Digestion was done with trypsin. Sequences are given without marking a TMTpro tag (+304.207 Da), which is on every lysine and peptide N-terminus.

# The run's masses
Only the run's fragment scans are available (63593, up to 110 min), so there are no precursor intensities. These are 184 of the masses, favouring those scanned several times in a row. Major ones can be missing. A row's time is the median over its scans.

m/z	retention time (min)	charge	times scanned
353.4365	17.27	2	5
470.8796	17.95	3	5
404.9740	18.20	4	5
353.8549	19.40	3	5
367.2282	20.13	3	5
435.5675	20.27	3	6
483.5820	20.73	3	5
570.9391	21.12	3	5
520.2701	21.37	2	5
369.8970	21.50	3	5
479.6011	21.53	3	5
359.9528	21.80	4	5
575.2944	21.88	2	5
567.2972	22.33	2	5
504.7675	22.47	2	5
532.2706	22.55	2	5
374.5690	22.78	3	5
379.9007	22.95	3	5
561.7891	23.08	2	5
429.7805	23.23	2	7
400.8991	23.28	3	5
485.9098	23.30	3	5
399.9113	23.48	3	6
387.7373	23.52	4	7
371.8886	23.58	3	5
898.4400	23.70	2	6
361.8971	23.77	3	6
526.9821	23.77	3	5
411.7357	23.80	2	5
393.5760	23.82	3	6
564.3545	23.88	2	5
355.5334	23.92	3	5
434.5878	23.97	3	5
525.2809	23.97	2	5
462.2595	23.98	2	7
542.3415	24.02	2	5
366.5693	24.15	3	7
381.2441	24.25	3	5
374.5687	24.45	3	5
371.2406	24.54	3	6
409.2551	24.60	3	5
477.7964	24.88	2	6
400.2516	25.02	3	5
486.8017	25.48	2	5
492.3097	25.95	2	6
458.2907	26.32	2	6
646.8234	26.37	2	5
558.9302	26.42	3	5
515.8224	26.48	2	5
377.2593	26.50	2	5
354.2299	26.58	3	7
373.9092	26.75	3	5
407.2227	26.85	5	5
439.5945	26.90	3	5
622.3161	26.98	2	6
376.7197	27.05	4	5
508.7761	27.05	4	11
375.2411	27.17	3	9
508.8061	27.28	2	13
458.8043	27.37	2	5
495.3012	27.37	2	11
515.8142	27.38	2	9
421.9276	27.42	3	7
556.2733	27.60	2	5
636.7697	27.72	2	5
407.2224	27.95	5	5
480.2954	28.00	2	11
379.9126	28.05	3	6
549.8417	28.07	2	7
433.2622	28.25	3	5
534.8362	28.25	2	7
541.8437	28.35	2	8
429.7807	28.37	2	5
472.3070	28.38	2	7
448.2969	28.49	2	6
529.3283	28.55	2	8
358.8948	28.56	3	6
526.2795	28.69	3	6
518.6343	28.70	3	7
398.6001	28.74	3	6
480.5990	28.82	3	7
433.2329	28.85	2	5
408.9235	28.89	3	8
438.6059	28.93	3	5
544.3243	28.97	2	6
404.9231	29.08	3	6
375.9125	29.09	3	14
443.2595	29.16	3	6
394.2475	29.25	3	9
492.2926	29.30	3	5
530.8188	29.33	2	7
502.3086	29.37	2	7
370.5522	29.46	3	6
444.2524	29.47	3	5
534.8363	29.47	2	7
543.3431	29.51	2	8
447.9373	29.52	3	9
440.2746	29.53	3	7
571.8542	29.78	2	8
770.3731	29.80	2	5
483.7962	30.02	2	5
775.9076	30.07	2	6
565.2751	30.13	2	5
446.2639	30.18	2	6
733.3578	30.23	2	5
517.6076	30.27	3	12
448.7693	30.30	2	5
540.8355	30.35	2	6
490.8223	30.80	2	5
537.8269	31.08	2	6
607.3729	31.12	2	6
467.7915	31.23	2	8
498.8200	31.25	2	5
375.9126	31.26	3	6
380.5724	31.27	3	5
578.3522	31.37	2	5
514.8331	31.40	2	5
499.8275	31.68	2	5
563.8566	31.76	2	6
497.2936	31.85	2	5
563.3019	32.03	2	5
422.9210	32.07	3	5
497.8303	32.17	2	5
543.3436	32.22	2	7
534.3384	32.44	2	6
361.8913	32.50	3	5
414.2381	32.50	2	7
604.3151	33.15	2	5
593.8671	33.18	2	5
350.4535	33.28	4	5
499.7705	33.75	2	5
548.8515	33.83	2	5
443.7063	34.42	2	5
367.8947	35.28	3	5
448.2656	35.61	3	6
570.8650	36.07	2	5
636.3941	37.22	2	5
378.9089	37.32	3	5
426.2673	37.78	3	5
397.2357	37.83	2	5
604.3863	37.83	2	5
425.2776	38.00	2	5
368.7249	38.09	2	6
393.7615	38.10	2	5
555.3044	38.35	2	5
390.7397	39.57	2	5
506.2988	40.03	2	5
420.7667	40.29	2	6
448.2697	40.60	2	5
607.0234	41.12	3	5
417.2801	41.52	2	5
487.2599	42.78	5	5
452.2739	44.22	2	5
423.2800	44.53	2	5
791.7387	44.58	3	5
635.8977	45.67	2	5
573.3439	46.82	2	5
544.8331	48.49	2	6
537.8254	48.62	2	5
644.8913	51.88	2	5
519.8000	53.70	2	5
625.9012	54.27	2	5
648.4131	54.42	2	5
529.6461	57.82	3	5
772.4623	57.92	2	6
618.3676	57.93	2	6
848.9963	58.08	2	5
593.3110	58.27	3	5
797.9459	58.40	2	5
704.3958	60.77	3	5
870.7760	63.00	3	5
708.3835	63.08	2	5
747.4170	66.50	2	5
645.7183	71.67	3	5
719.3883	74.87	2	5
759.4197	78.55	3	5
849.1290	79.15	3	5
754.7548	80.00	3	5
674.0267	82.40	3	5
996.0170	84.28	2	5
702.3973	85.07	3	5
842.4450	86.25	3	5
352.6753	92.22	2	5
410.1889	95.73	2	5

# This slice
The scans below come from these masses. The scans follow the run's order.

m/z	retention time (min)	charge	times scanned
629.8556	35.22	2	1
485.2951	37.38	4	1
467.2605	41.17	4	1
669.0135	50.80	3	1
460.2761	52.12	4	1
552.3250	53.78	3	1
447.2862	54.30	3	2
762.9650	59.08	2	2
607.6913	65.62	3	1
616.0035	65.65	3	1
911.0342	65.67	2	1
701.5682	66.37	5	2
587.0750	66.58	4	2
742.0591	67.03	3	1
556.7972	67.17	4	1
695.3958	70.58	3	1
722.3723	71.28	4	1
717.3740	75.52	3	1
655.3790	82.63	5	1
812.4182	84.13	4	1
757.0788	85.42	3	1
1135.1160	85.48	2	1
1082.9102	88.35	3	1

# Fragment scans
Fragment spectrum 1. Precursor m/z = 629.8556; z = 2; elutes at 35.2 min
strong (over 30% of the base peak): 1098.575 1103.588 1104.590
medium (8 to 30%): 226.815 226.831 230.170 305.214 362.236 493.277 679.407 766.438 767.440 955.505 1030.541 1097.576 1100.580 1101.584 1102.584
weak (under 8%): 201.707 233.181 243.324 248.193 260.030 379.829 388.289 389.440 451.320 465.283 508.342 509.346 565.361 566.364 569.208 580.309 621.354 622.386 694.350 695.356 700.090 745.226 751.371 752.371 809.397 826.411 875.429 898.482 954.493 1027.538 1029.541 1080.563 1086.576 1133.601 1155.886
Candidate: GMSGGGGK
Certainty: probable
Other candidates: n/a
Annotated peaks: 305.214 cleaved tag | 362.236 b1 | 451.320 y1 | 465.283 a2 | 493.277 b2 | 508.342 y2 | 565.361 y3 | 580.309 b3 | 622.386 y4 | 679.407 y5 | 694.350 b5 | 751.371 b6 | 766.438 y6

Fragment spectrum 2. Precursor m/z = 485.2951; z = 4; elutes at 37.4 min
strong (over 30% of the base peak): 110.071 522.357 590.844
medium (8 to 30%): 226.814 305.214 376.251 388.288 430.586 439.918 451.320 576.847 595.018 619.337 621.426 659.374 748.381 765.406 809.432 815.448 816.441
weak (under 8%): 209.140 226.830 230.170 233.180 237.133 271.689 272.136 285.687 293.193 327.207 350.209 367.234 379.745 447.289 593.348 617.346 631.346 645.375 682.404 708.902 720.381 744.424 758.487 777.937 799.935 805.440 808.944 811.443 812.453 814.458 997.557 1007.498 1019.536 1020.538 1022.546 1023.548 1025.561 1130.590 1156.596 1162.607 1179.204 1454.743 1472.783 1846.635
Candidate: AAGDEKHVAK
Certainty: confident
Other candidates: n/a
Annotated peaks: 110.071 immonium H | 209.140 internal-HV-CO | 237.133 internal-HV | 305.214 cleaved tag | 376.251 b1 | 379.745 y4++ | 439.918 b7+++ | 447.289 b2 | 451.320 y1 | 522.357 y2 | 590.844 b6++ | 619.337 b4 | 621.426 y3 | 659.374 b7++ | 708.902 b8++ | 720.381 a5 | 744.424 b9++ | 748.381 b5 | 758.487 y4

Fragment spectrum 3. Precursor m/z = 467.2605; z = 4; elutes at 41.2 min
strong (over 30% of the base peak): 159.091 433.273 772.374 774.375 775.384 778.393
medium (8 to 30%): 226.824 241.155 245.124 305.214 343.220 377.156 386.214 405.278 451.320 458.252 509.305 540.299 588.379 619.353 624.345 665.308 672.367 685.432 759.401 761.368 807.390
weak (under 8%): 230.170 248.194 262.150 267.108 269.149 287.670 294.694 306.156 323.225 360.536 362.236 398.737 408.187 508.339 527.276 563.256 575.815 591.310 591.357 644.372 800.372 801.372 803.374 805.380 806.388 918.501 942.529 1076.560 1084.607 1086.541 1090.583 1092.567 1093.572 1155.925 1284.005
Candidate: QWPAHEQPHK
Certainty: confident
Other candidates: n/a
Annotated peaks: 159.091 immonium W | 294.694 y2++ | 305.214 cleaved tag | 306.156 internal-PAH | 343.220 y3++ | 360.536 y6+++ | 398.737 y4-NH3++ | 405.278 a1 | 433.273 b1 | 451.320 y1 | 527.276 b6++ | 540.299 y6++ | 563.256 internal-PAHEQ | 575.815 y7++ | 588.379 y2 | 591.310 b7++ | 591.357 a2 | 619.353 b2 | 624.345 y8++ | 685.432 y3 | 942.529 y5

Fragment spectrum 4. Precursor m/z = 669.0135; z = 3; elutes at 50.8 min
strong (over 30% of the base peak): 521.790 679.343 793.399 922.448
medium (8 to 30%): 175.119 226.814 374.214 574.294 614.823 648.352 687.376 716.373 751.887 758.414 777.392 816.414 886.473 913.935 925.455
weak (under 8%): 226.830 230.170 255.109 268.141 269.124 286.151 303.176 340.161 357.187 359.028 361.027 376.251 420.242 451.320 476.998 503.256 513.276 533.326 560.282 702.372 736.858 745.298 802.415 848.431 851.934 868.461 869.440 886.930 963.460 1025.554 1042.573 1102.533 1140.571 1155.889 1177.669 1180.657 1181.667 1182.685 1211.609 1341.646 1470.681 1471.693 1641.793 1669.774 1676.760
Candidate: DLDEADRQALAEAQR
Certainty: confident
Other candidates: n/a
Annotated peaks: 175.119 y1 | 286.151 y2-NH3 | 303.176 y2 | 357.187 y3-NH3 | 374.214 y3 | 420.242 b1 | 503.256 y4 | 513.276 y9-NH3++ | 521.790 y9++ | 533.326 b2 | 560.282 b7++ | 574.294 y5 | 614.823 y11++ | 648.352 b3 | 679.343 y12++ | 687.376 y6 | 716.373 b10++ | 736.858 y13++ | 751.887 b11++ | 758.414 y7 | 777.392 b4 | 793.399 y14++ | 816.414 b12++ | 848.431 b5 | 851.934 b13++ | 868.461 y8-H2O | 869.440 y8-NH3 | 886.473 y8 | 963.460 b6 | 1025.554 y9-NH3 | 1042.573 y9 | 1102.533 b7-NH3 | 1140.571 y10-NH3 | 1211.609 y11-NH3

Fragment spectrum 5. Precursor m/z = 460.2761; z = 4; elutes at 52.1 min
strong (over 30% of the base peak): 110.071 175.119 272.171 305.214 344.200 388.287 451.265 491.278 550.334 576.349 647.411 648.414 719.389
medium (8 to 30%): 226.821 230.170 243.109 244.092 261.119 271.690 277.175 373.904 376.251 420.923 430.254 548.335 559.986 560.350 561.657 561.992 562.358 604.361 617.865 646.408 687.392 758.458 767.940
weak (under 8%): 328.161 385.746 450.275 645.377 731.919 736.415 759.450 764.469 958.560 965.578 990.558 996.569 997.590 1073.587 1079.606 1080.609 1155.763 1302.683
Candidate: ADIDKHVYLR
Certainty: confident
Other candidates: n/a
Annotated peaks: 110.071 immonium H | 175.119 y1 | 305.214 cleaved tag | 344.200 y5++ | 373.904 y6+++ | 376.251 b1 | 430.254 b6+++ | 451.265 y3 | 491.278 b2 | 548.335 internal-DK | 550.334 y4 | 560.350 y6++ | 576.349 b5++ | 604.361 b3 | 617.865 y7++ | 687.392 y5 | 719.389 b4 | 731.919 y9++

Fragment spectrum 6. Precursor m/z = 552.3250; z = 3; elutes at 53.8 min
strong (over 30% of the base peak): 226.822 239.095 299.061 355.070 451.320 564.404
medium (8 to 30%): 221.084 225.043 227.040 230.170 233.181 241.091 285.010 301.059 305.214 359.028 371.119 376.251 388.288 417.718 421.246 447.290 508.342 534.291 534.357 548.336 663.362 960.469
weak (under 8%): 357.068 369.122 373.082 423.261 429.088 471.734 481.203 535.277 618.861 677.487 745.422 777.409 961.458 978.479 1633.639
Candidate: AATDNGGSLIK
Certainty: confident
Other candidates: n/a
Annotated peaks: 305.214 cleaved tag | 376.251 b1 | 447.290 b2 | 451.320 y1 | 548.336 b3 | 564.404 y2 | 663.362 b4 | 677.487 y3 | 777.409 b5 | 960.469 b8-H2O | 961.458 b8-NH3 | 978.479 b8

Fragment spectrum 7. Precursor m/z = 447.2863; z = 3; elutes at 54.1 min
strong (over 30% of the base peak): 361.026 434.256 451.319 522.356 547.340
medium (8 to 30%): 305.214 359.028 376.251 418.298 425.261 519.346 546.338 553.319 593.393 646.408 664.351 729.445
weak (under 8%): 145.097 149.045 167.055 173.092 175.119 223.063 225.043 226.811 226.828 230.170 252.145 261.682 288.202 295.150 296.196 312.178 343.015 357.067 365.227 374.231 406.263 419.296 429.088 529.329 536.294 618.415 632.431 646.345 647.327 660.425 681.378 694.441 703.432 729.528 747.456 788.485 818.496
Candidate: ELVTAAK
Certainty: confident
Other candidates: n/a
Annotated peaks: 145.097 internal-TA-CO | 173.092 internal-TA | 261.682 y2++ | 305.214 cleaved tag | 406.263 a1 | 434.256 b1 | 451.319 y1 | 519.346 a2 | 522.356 y2 | 529.329 b2-H2O | 547.340 b2 | 593.393 y3 | 618.415 a3 | 646.408 b3 | 694.441 y4 | 729.445 b4-H2O | 747.456 b4 | 818.496 b5
Looks chimeric with: LELQQLHR (3+, m/z 447.60): 175.119 y1 | 312.178 y2 | 425.261 y3 | 553.319 y4 | 660.425 b3 | 681.378 y5 | 788.485 b4

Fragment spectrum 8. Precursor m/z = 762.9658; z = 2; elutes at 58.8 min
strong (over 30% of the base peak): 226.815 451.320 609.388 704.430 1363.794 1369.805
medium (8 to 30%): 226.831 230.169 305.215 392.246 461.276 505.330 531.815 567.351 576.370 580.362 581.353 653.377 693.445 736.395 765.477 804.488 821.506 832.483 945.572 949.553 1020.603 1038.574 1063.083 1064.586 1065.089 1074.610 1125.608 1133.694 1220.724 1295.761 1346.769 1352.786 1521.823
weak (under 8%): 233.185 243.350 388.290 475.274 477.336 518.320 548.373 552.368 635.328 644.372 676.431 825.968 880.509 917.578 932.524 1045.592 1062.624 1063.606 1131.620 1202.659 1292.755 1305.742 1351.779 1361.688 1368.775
Candidate: SIAQQLEK
Certainty: confident
Other candidates: n/a
Annotated peaks: 305.215 cleaved tag | 392.246 b1 | 451.320 y1 | 477.336 a2 | 505.330 b2 | 548.373 a3 | 567.351 y7++ | 576.370 b3 | 580.362 y2 | 676.431 a4 | 693.445 y3 | 704.430 b4 | 804.488 y4-NH3 | 821.506 y4 | 832.483 b5 | 917.578 a6 | 945.572 b6 | 949.553 y5 | 1020.603 y6 | 1074.610 b7 | 1133.694 y7

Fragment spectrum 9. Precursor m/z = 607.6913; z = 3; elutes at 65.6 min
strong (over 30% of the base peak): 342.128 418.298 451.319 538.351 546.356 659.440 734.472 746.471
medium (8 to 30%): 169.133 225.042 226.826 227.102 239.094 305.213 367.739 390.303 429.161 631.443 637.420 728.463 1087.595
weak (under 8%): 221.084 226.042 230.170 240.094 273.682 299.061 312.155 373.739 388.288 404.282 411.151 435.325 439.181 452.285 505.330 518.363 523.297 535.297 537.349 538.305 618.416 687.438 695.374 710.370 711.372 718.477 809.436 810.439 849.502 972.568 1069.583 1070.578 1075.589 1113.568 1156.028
Candidate: IQISPEDPVSK
Certainty: confident
Other candidates: n/a
Annotated peaks: 227.102 internal-PE | 305.213 cleaved tag | 312.155 internal-DPV | 342.128 internal-PED | 367.739 y4++ | 390.303 a1 | 418.298 b1 | 429.161 internal-SPED | 439.181 internal-PEDP | 451.319 y1 | 518.363 a2 | 538.305 y7++ | 538.351 y2 | 546.356 b2 | 631.443 a3 | 637.420 y3 | 659.440 b3 | 718.477 a4 | 728.463 b4-H2O | 734.472 y4 | 746.471 b4 | 849.502 y5 | 972.568 b6 | 1069.583 b7-H2O | 1070.578 b7-H2O M+1 | 1075.589 y7 | 1087.595 b7

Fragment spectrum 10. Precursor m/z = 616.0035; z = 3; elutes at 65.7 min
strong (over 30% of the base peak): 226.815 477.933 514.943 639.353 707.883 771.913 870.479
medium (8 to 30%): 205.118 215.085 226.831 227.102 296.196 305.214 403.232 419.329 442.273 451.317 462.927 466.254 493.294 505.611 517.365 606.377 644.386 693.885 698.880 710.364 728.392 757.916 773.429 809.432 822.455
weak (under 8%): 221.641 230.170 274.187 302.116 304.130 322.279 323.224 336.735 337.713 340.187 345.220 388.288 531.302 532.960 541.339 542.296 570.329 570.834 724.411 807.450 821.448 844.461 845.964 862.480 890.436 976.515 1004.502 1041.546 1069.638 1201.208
Candidate: TSLTDALRDHQVSV
Certainty: confident
Other candidates: n/a
Annotated peaks: 205.118 y2 | 305.214 cleaved tag | 493.294 b2 | 606.377 b3 | 639.353 b9++ | 698.880 b10-H2O++ | 707.883 b10++ | 771.913 b11++ | 821.448 b12++ | 822.455 b5

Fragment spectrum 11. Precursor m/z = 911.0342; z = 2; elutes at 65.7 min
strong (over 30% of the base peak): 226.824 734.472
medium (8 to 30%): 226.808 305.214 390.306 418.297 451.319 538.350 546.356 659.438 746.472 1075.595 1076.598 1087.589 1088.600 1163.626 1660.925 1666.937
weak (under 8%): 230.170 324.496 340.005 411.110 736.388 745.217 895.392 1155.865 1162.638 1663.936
The same neutral mass as scan 9, in a different charge state and at about the same time. The peaks in common include scan 9's b2, b3, b4, b7, y1, y2, y4 and y7.
Candidate: IQISPEDPVSK
Certainty: confident
Other candidates: n/a
Annotated peaks: 305.214 cleaved tag | 390.306 a1 | 418.297 b1 | 451.319 y1 | 538.350 y2 | 546.356 b2 | 659.438 b3 | 734.472 y4 | 746.472 b4 | 1075.595 y7 | 1076.598 y7 M+1 | 1087.589 b7

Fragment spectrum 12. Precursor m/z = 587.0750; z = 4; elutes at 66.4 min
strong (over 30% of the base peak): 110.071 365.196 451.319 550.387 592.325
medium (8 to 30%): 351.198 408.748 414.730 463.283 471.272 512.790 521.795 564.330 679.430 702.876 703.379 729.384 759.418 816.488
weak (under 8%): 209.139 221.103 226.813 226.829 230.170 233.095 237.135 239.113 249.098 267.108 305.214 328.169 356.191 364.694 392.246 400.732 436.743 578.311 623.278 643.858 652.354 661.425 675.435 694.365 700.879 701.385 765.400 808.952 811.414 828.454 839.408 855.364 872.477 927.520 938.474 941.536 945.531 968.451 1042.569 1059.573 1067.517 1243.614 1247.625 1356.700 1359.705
Candidate: SAEHVLTMLNEHEVK
Certainty: confident
Other candidates: n/a
Annotated peaks: 110.071 immonium H | 209.139 internal-HV-CO | 233.095 internal-TM | 237.135 internal-HV | 239.113 internal-EH-CO | 249.098 internal-EH-H2O | 267.108 internal-EH | 305.214 cleaved tag | 356.191 b4-H2O++ | 365.196 b4++ | 392.246 b1 | 408.748 y4++ | 414.730 b5++ | 451.319 y1 | 463.283 b2 | 471.272 b6++ | 512.790 b7-H2O++ | 521.795 b7++ | 550.387 y2 | 564.330 a3 | 578.311 b8-H2O++ | 592.325 b3 | 643.858 b9++ | 652.354 y8++ | 661.425 y3-H2O | 679.430 y3 | 694.365 y9-NH3++ | 700.879 b10++ | 701.385 a4 | 702.876 y9++ | 703.379 y9++ M+1 | 729.384 b4 | 759.418 y10++ | 765.400 b11++ | 808.952 y11++ | 816.488 y4 | 828.454 b5 | 927.520 y5-H2O | 941.536 b6 | 945.531 y5 | 1059.573 y6

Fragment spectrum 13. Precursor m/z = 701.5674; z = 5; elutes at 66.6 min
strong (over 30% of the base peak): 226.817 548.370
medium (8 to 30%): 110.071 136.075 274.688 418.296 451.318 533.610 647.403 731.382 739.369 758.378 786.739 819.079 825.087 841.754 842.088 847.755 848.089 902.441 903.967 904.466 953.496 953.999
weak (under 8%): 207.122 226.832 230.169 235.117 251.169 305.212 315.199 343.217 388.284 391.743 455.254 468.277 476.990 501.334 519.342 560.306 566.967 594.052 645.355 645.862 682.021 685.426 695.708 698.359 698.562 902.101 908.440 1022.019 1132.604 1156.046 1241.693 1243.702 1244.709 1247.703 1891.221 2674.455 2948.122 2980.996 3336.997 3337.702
Candidate: LTQEQLDNFRQEVHGN(deam)GLSSYPHPK
Certainty: probable
Other candidates: n/a
Annotated peaks: 110.071 immonium H | 136.075 immonium Y | 207.122 internal-PH-CO | 235.117 internal-PH | 274.688 y2++ | 305.212 cleaved tag | 343.217 y3++ | 391.743 y4++ | 418.296 b1 | 451.318 y1 | 501.334 b2-H2O | 519.342 b2 | 533.610 y12+++ | 548.370 y2 | 560.306 y7++ | 645.355 y9++ | 645.862 y9++ M+1 | 647.403 b3 | 685.426 y3 | 731.382 y11++ | 903.967 b12++ | 904.466 b12++ M+1 | 953.496 b13++ | 953.999 b13++ M+1 | 1022.019 b14++ | 1132.604 b7

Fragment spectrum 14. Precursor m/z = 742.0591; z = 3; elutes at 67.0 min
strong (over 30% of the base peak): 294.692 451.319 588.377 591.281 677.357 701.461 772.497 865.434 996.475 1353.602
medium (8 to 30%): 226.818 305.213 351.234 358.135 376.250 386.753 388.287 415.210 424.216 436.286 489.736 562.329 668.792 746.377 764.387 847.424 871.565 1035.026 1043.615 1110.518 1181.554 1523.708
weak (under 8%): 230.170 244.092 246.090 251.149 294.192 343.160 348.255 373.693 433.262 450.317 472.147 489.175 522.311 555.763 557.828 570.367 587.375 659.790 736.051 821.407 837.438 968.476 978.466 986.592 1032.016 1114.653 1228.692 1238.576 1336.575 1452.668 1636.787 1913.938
Candidate: AWDSTMNAGDVALHK
Certainty: confident
Other candidates: n/a
Annotated peaks: 244.092 internal-AGD | 246.090 internal-MN | 251.149 internal-LH | 294.692 y2++ | 305.213 cleaved tag | 343.160 internal-AGDV | 348.255 a1 | 351.234 y3++ | 358.135 internal-NAGD | 376.250 b1 | 386.753 y4++ | 436.286 y5++ | 451.319 y1 | 522.311 y7++ | 557.828 y8++ | 562.329 b2 | 570.367 y2-H2O | 588.377 y2 | 677.357 b3 | 701.461 y3 | 736.051 prec-H2O+++ | 746.377 b4-H2O | 764.387 b4 | 772.497 y4 | 837.438 a5 | 847.424 b5-H2O | 865.434 b5 | 871.565 y5 | 968.476 a6 | 978.466 b6-H2O | 986.592 y6 | 996.475 b6 | 1043.615 y7 | 1110.518 b7 | 1114.653 y8 | 1181.554 b8 | 1228.692 y9 | 1238.576 b9 | 1336.575 b10-NH3 | 1353.602 b10 | 1452.668 b11 | 1523.708 b12 | 1636.787 b13

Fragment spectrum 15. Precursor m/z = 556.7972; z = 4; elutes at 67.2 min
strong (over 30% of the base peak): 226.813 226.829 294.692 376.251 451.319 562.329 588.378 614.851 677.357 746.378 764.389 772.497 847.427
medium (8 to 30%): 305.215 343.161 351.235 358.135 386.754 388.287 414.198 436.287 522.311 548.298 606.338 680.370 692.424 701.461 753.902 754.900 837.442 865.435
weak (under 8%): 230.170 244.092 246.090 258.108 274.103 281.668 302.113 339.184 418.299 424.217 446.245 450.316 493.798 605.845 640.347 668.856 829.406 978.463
The same neutral mass as scan 14, in a different charge state and at about the same time. Shared peaks include scan 14's y2, y2++, y3, y3++, y4, y4++, y5++ and y7++.
Candidate: AWDSTMNAGDVALHK
Certainty: confident
Other candidates: n/a
Annotated peaks: 244.092 internal-AGD | 246.090 internal-MN | 294.692 y2++ | 302.113 internal-WD | 305.215 cleaved tag | 343.161 internal-AGDV | 351.235 y3++ | 358.135 internal-NAGD | 376.251 b1 | 386.754 y4++ | 436.287 y5++ | 451.319 y1 | 493.798 y6++ | 522.311 y7++ | 562.329 b2 | 588.378 y2 | 605.845 y9-H2O++ | 606.338 y9-NH3++ | 614.851 y9++ | 677.357 b3 | 680.370 y10++ | 701.461 y3 | 746.378 b4-H2O | 764.389 b4 | 772.497 y4 | 837.442 a5 | 847.427 b5-H2O | 865.435 b5 | 978.463 b6-H2O

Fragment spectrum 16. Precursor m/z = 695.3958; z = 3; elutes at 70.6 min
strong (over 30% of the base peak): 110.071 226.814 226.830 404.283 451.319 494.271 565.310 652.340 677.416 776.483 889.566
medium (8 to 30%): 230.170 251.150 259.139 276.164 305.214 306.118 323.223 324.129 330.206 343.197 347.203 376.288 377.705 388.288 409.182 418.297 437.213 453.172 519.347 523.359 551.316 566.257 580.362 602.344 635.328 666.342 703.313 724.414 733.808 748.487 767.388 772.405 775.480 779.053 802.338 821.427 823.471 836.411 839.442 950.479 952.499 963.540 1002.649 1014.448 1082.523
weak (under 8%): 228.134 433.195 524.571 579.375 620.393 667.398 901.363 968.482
Candidate: ITTGVLLNEDGSQ(deam)K
Certainty: confident
Other candidates: n/a
Annotated peaks: 305.214 cleaved tag | 418.297 b1 | 451.319 y1 | 519.347 b2 | 580.362 y2 | 620.393 b3 | 667.398 y3 | 677.416 b4 | 724.414 y4 | 748.487 a5 | 776.483 b5 | 821.427 y5-H2O | 839.442 y5 | 889.566 b6 | 950.479 y6-H2O | 968.482 y6 | 1002.649 b7 | 1082.523 y7

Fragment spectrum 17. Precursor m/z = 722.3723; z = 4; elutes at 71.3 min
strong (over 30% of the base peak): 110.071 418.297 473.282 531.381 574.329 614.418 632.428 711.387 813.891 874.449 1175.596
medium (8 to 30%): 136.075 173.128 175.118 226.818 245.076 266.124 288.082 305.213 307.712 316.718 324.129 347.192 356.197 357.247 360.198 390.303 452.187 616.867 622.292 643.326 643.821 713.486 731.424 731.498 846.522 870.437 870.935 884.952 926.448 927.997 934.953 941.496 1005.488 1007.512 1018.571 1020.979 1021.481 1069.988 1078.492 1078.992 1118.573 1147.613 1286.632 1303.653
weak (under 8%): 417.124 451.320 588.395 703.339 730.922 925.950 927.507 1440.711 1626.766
Candidate: IITVDGDEIGEHQGLMYHTLGQR
Certainty: confident
Other candidates: n/a
Annotated peaks: 110.071 immonium H | 136.075 immonium Y | 175.118 y1 | 245.076 internal-DE | 266.124 internal-HQ | 288.082 internal-DGD | 305.213 cleaved tag | 324.129 internal-GEH | 347.192 y6-H2O++ | 356.197 y6++ | 360.198 y3 | 390.303 a1 | 417.124 internal-DGDE | 418.297 b1 | 452.187 internal-GEHQ | 473.282 y4 | 531.381 b2 | 574.329 y5 | 614.418 b3-H2O | 632.428 b3 | 643.326 y11-H2O++ | 643.821 y11-NH3++ | 711.387 y6 | 713.486 b4-H2O | 731.498 b4 | 813.891 y14++ | 846.522 b5 | 870.437 y15++ | 870.935 y15++ M+1 | 874.449 y7 | 884.952 b14++ | 925.950 y16-H2O++ | 926.448 y16-NH3++ | 934.953 y16++ | 941.496 b15++ | 1005.488 y8 | 1018.571 b7 | 1020.979 y18++ | 1021.481 y18++ M+1 | 1069.988 y19-NH3++ | 1078.492 y19++ | 1078.992 y19++ M+1 | 1118.573 y9 | 1147.613 b8 | 1175.596 y10 | 1286.632 y11-NH3 | 1303.653 y11 | 1440.711 y12 | 1626.766 y14

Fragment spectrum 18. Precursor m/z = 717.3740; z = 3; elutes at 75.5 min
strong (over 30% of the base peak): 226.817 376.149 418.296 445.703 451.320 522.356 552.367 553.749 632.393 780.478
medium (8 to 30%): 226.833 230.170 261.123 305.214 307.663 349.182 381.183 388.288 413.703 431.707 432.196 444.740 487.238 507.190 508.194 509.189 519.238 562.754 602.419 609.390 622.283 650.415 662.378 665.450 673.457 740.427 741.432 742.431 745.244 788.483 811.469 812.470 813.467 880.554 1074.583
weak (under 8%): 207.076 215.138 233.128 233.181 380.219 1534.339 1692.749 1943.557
Candidate: HDGM(ox)EFSFVDLTK
Certainty: confident
Other candidates: n/a
Annotated peaks: 305.214 cleaved tag | 307.663 b3++ | 381.183 b4++ | 445.703 b5++ | 451.320 y1 | 519.238 b6++ | 552.367 y2 | 553.749 b7-H2O++ | 562.754 b7++ | 665.450 y3 | 780.478 y4

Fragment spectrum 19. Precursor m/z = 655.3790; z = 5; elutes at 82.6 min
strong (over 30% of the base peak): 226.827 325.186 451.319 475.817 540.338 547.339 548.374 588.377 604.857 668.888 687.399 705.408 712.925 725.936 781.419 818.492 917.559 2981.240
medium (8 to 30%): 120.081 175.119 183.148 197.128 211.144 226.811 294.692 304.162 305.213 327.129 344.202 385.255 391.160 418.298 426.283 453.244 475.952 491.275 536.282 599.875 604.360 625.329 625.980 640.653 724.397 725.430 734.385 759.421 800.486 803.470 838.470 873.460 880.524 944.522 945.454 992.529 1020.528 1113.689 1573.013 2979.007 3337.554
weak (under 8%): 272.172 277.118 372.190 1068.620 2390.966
Candidate: NKVEEQLVGENPEGLVDLIHK
Certainty: confident
Other candidates: n/a
Annotated peaks: 294.692 y2++ | 305.213 cleaved tag | 426.283 b2++ | 451.319 y1 | 475.817 b3++ | 540.338 b4++ | 588.377 y2 | 599.875 y8++ | 604.857 b5++ | 668.888 b6++ | 712.925 y10++ | 725.430 b7++ | 725.936 b7++ M+1 | 803.470 b9++

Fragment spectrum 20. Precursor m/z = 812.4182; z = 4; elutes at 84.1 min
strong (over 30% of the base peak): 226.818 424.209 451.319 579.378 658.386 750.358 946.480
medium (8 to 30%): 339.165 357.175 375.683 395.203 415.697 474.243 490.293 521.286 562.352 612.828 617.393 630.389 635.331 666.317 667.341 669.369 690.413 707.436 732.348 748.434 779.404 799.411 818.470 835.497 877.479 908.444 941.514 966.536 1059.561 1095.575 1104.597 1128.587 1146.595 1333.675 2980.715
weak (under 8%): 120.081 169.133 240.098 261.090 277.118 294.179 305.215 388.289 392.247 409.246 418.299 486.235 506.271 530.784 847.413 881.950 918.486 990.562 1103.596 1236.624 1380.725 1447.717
Candidate: SENDPVLSPTASFFAGNIEMQQQK
Certainty: confident
Other candidates: n/a
Annotated peaks: 120.081 immonium F | 261.090 internal-EM | 305.215 cleaved tag | 339.165 internal-NIE-H2O | 357.175 internal-NIE | 392.247 b1 | 451.319 y1 | 521.286 b2 | 562.352 y2-NH3 | 579.378 y2 | 635.331 b3 | 690.413 y3-NH3 | 707.436 y3 | 732.348 b4-H2O | 750.358 b4 | 818.470 y4-NH3 | 835.497 y4 | 847.413 b5 | 918.486 a6 | 946.480 b6 | 966.536 y5 | 1059.561 b7 | 1095.575 y6 | 1128.587 b8-H2O | 1146.595 b8
Looks chimeric with: LAQMEINPGGTLELGVDYGR (3+, m/z 813.09): 395.203 y3 | 617.393 b3 | 666.317 y6 | 748.434 b4 | 779.404 y7 | 877.479 b5 | 908.444 y8 | 990.562 b6 | 1104.597 b7 | 1236.624 y12 | 1333.675 y13 | 1447.717 y14

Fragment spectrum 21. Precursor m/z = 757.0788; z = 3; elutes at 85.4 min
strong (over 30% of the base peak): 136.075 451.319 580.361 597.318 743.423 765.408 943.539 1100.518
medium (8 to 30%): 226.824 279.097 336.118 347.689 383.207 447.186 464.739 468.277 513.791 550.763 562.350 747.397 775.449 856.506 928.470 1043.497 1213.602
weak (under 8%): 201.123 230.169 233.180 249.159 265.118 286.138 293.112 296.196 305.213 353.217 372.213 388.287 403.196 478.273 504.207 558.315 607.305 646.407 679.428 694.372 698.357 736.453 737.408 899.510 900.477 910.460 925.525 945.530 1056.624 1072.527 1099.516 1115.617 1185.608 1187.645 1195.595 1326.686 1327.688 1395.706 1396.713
Candidate: YEPAYDGLISLYEK
Certainty: confident
Other candidates: n/a
Annotated peaks: 136.075 immonium Y | 201.123 internal-IS | 265.118 internal-YE-CO | 279.097 internal-YD | 286.138 internal-DGL | 293.112 internal-YE | 305.213 cleaved tag | 336.118 internal-YDG | 372.213 y3++ | 447.186 internal-PAYD | 451.319 y1 | 468.277 b1 | 504.207 internal-PAYDG | 562.350 y2-H2O | 580.361 y2 | 597.318 b2 | 694.372 b3 | 737.408 a4 | 743.423 y3 | 747.397 b4-H2O | 765.408 b4 | 856.506 y4 | 900.477 a5 | 910.460 b5-H2O | 925.525 y5-H2O | 928.470 b5 | 943.539 y5 | 1043.497 b6 | 1056.624 y6 | 1072.527 a7 | 1100.518 b7 | 1185.608 a8 | 1195.595 b8-H2O | 1213.602 b8 | 1326.686 b9 | 1327.688 b9 M+1 | 1395.706 b10-H2O | 1396.713 b10-H2O M+1

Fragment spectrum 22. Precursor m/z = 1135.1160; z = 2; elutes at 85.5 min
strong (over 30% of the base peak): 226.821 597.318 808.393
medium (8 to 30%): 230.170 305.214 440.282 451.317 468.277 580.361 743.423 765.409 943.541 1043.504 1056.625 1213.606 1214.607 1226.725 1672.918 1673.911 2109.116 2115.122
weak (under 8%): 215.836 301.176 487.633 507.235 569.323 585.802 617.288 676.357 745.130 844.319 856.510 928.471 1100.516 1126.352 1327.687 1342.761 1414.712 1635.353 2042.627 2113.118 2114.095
Same neutral mass as scan 21, at another charge and at about the same time. Shared peaks include scan 21's b7, b8, y1, y2, y3, y4, y5 and y6.
Candidate: YEPAYDGLISLYEK
Certainty: confident
Other candidates: n/a
Annotated peaks: 305.214 cleaved tag | 440.282 a1 | 451.317 y1 | 468.277 b1 | 569.323 a2 | 580.361 y2 | 597.318 b2 | 617.288 internal-PAYDGL | 676.357 b3-H2O | 743.423 y3 | 765.409 b4 | 856.510 y4 | 928.471 b5 | 943.541 y5 | 1043.504 b6 | 1056.625 y6 | 1100.516 b7 | 1213.606 b8 | 1226.725 y8 | 1672.918 y12 | 1673.911 y12 M+1

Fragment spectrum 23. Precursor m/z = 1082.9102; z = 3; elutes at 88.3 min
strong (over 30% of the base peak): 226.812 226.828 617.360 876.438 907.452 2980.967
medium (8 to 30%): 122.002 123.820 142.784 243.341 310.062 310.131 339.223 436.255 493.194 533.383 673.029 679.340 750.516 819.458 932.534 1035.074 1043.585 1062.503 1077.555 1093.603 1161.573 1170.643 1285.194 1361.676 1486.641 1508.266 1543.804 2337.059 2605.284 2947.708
Candidate: MNELDGIKQFTTVVADSGDIESIR
Certainty: probable
Other candidates: n/a
Annotated peaks: 436.255 b1 | 617.360 y5 | 679.340 b3 | 819.458 b9++ | 876.438 y8 | 907.452 b5 | 1035.074 b13-NH3++ | 1043.585 b13++ | 1062.503 y10 | 1077.555 b7 | 1161.573 y11 | 1170.643 y19++ | 1361.676 y13

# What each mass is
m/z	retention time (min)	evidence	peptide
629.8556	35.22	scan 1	GMSGGGGK
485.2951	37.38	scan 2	AAGDEKHVAK
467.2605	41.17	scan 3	QWPAHEQPHK
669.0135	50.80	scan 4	DLDEADRQALAEAQR
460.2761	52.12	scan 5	ADIDKHVYLR
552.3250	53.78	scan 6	AATDNGGSLIK
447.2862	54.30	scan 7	ELVTAAK
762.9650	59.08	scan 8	SIAQQLEK
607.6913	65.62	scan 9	IQISPEDPVSK
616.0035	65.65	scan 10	TSLTDALRDHQVSV
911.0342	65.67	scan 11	IQISPEDPVSK
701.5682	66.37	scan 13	LTQEQLDNFRQEVHGN(deam)GLSSYPHPK
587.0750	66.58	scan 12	SAEHVLTMLNEHEVK
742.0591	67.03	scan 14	AWDSTMNAGDVALHK
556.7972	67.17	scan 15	AWDSTMNAGDVALHK
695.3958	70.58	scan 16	ITTGVLLNEDGSQ(deam)K
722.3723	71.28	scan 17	IITVDGDEIGEHQGLMYHTLGQR
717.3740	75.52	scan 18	HDGM(ox)EFSFVDLTK
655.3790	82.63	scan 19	NKVEEQLVGENPEGLVDLIHK
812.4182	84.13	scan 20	SENDPVLSPTASFFAGNIEMQQQK
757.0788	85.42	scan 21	YEPAYDGLISLYEK
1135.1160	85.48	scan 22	YEPAYDGLISLYEK
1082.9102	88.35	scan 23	MNELDGIKQFTTVVADSGDIESIR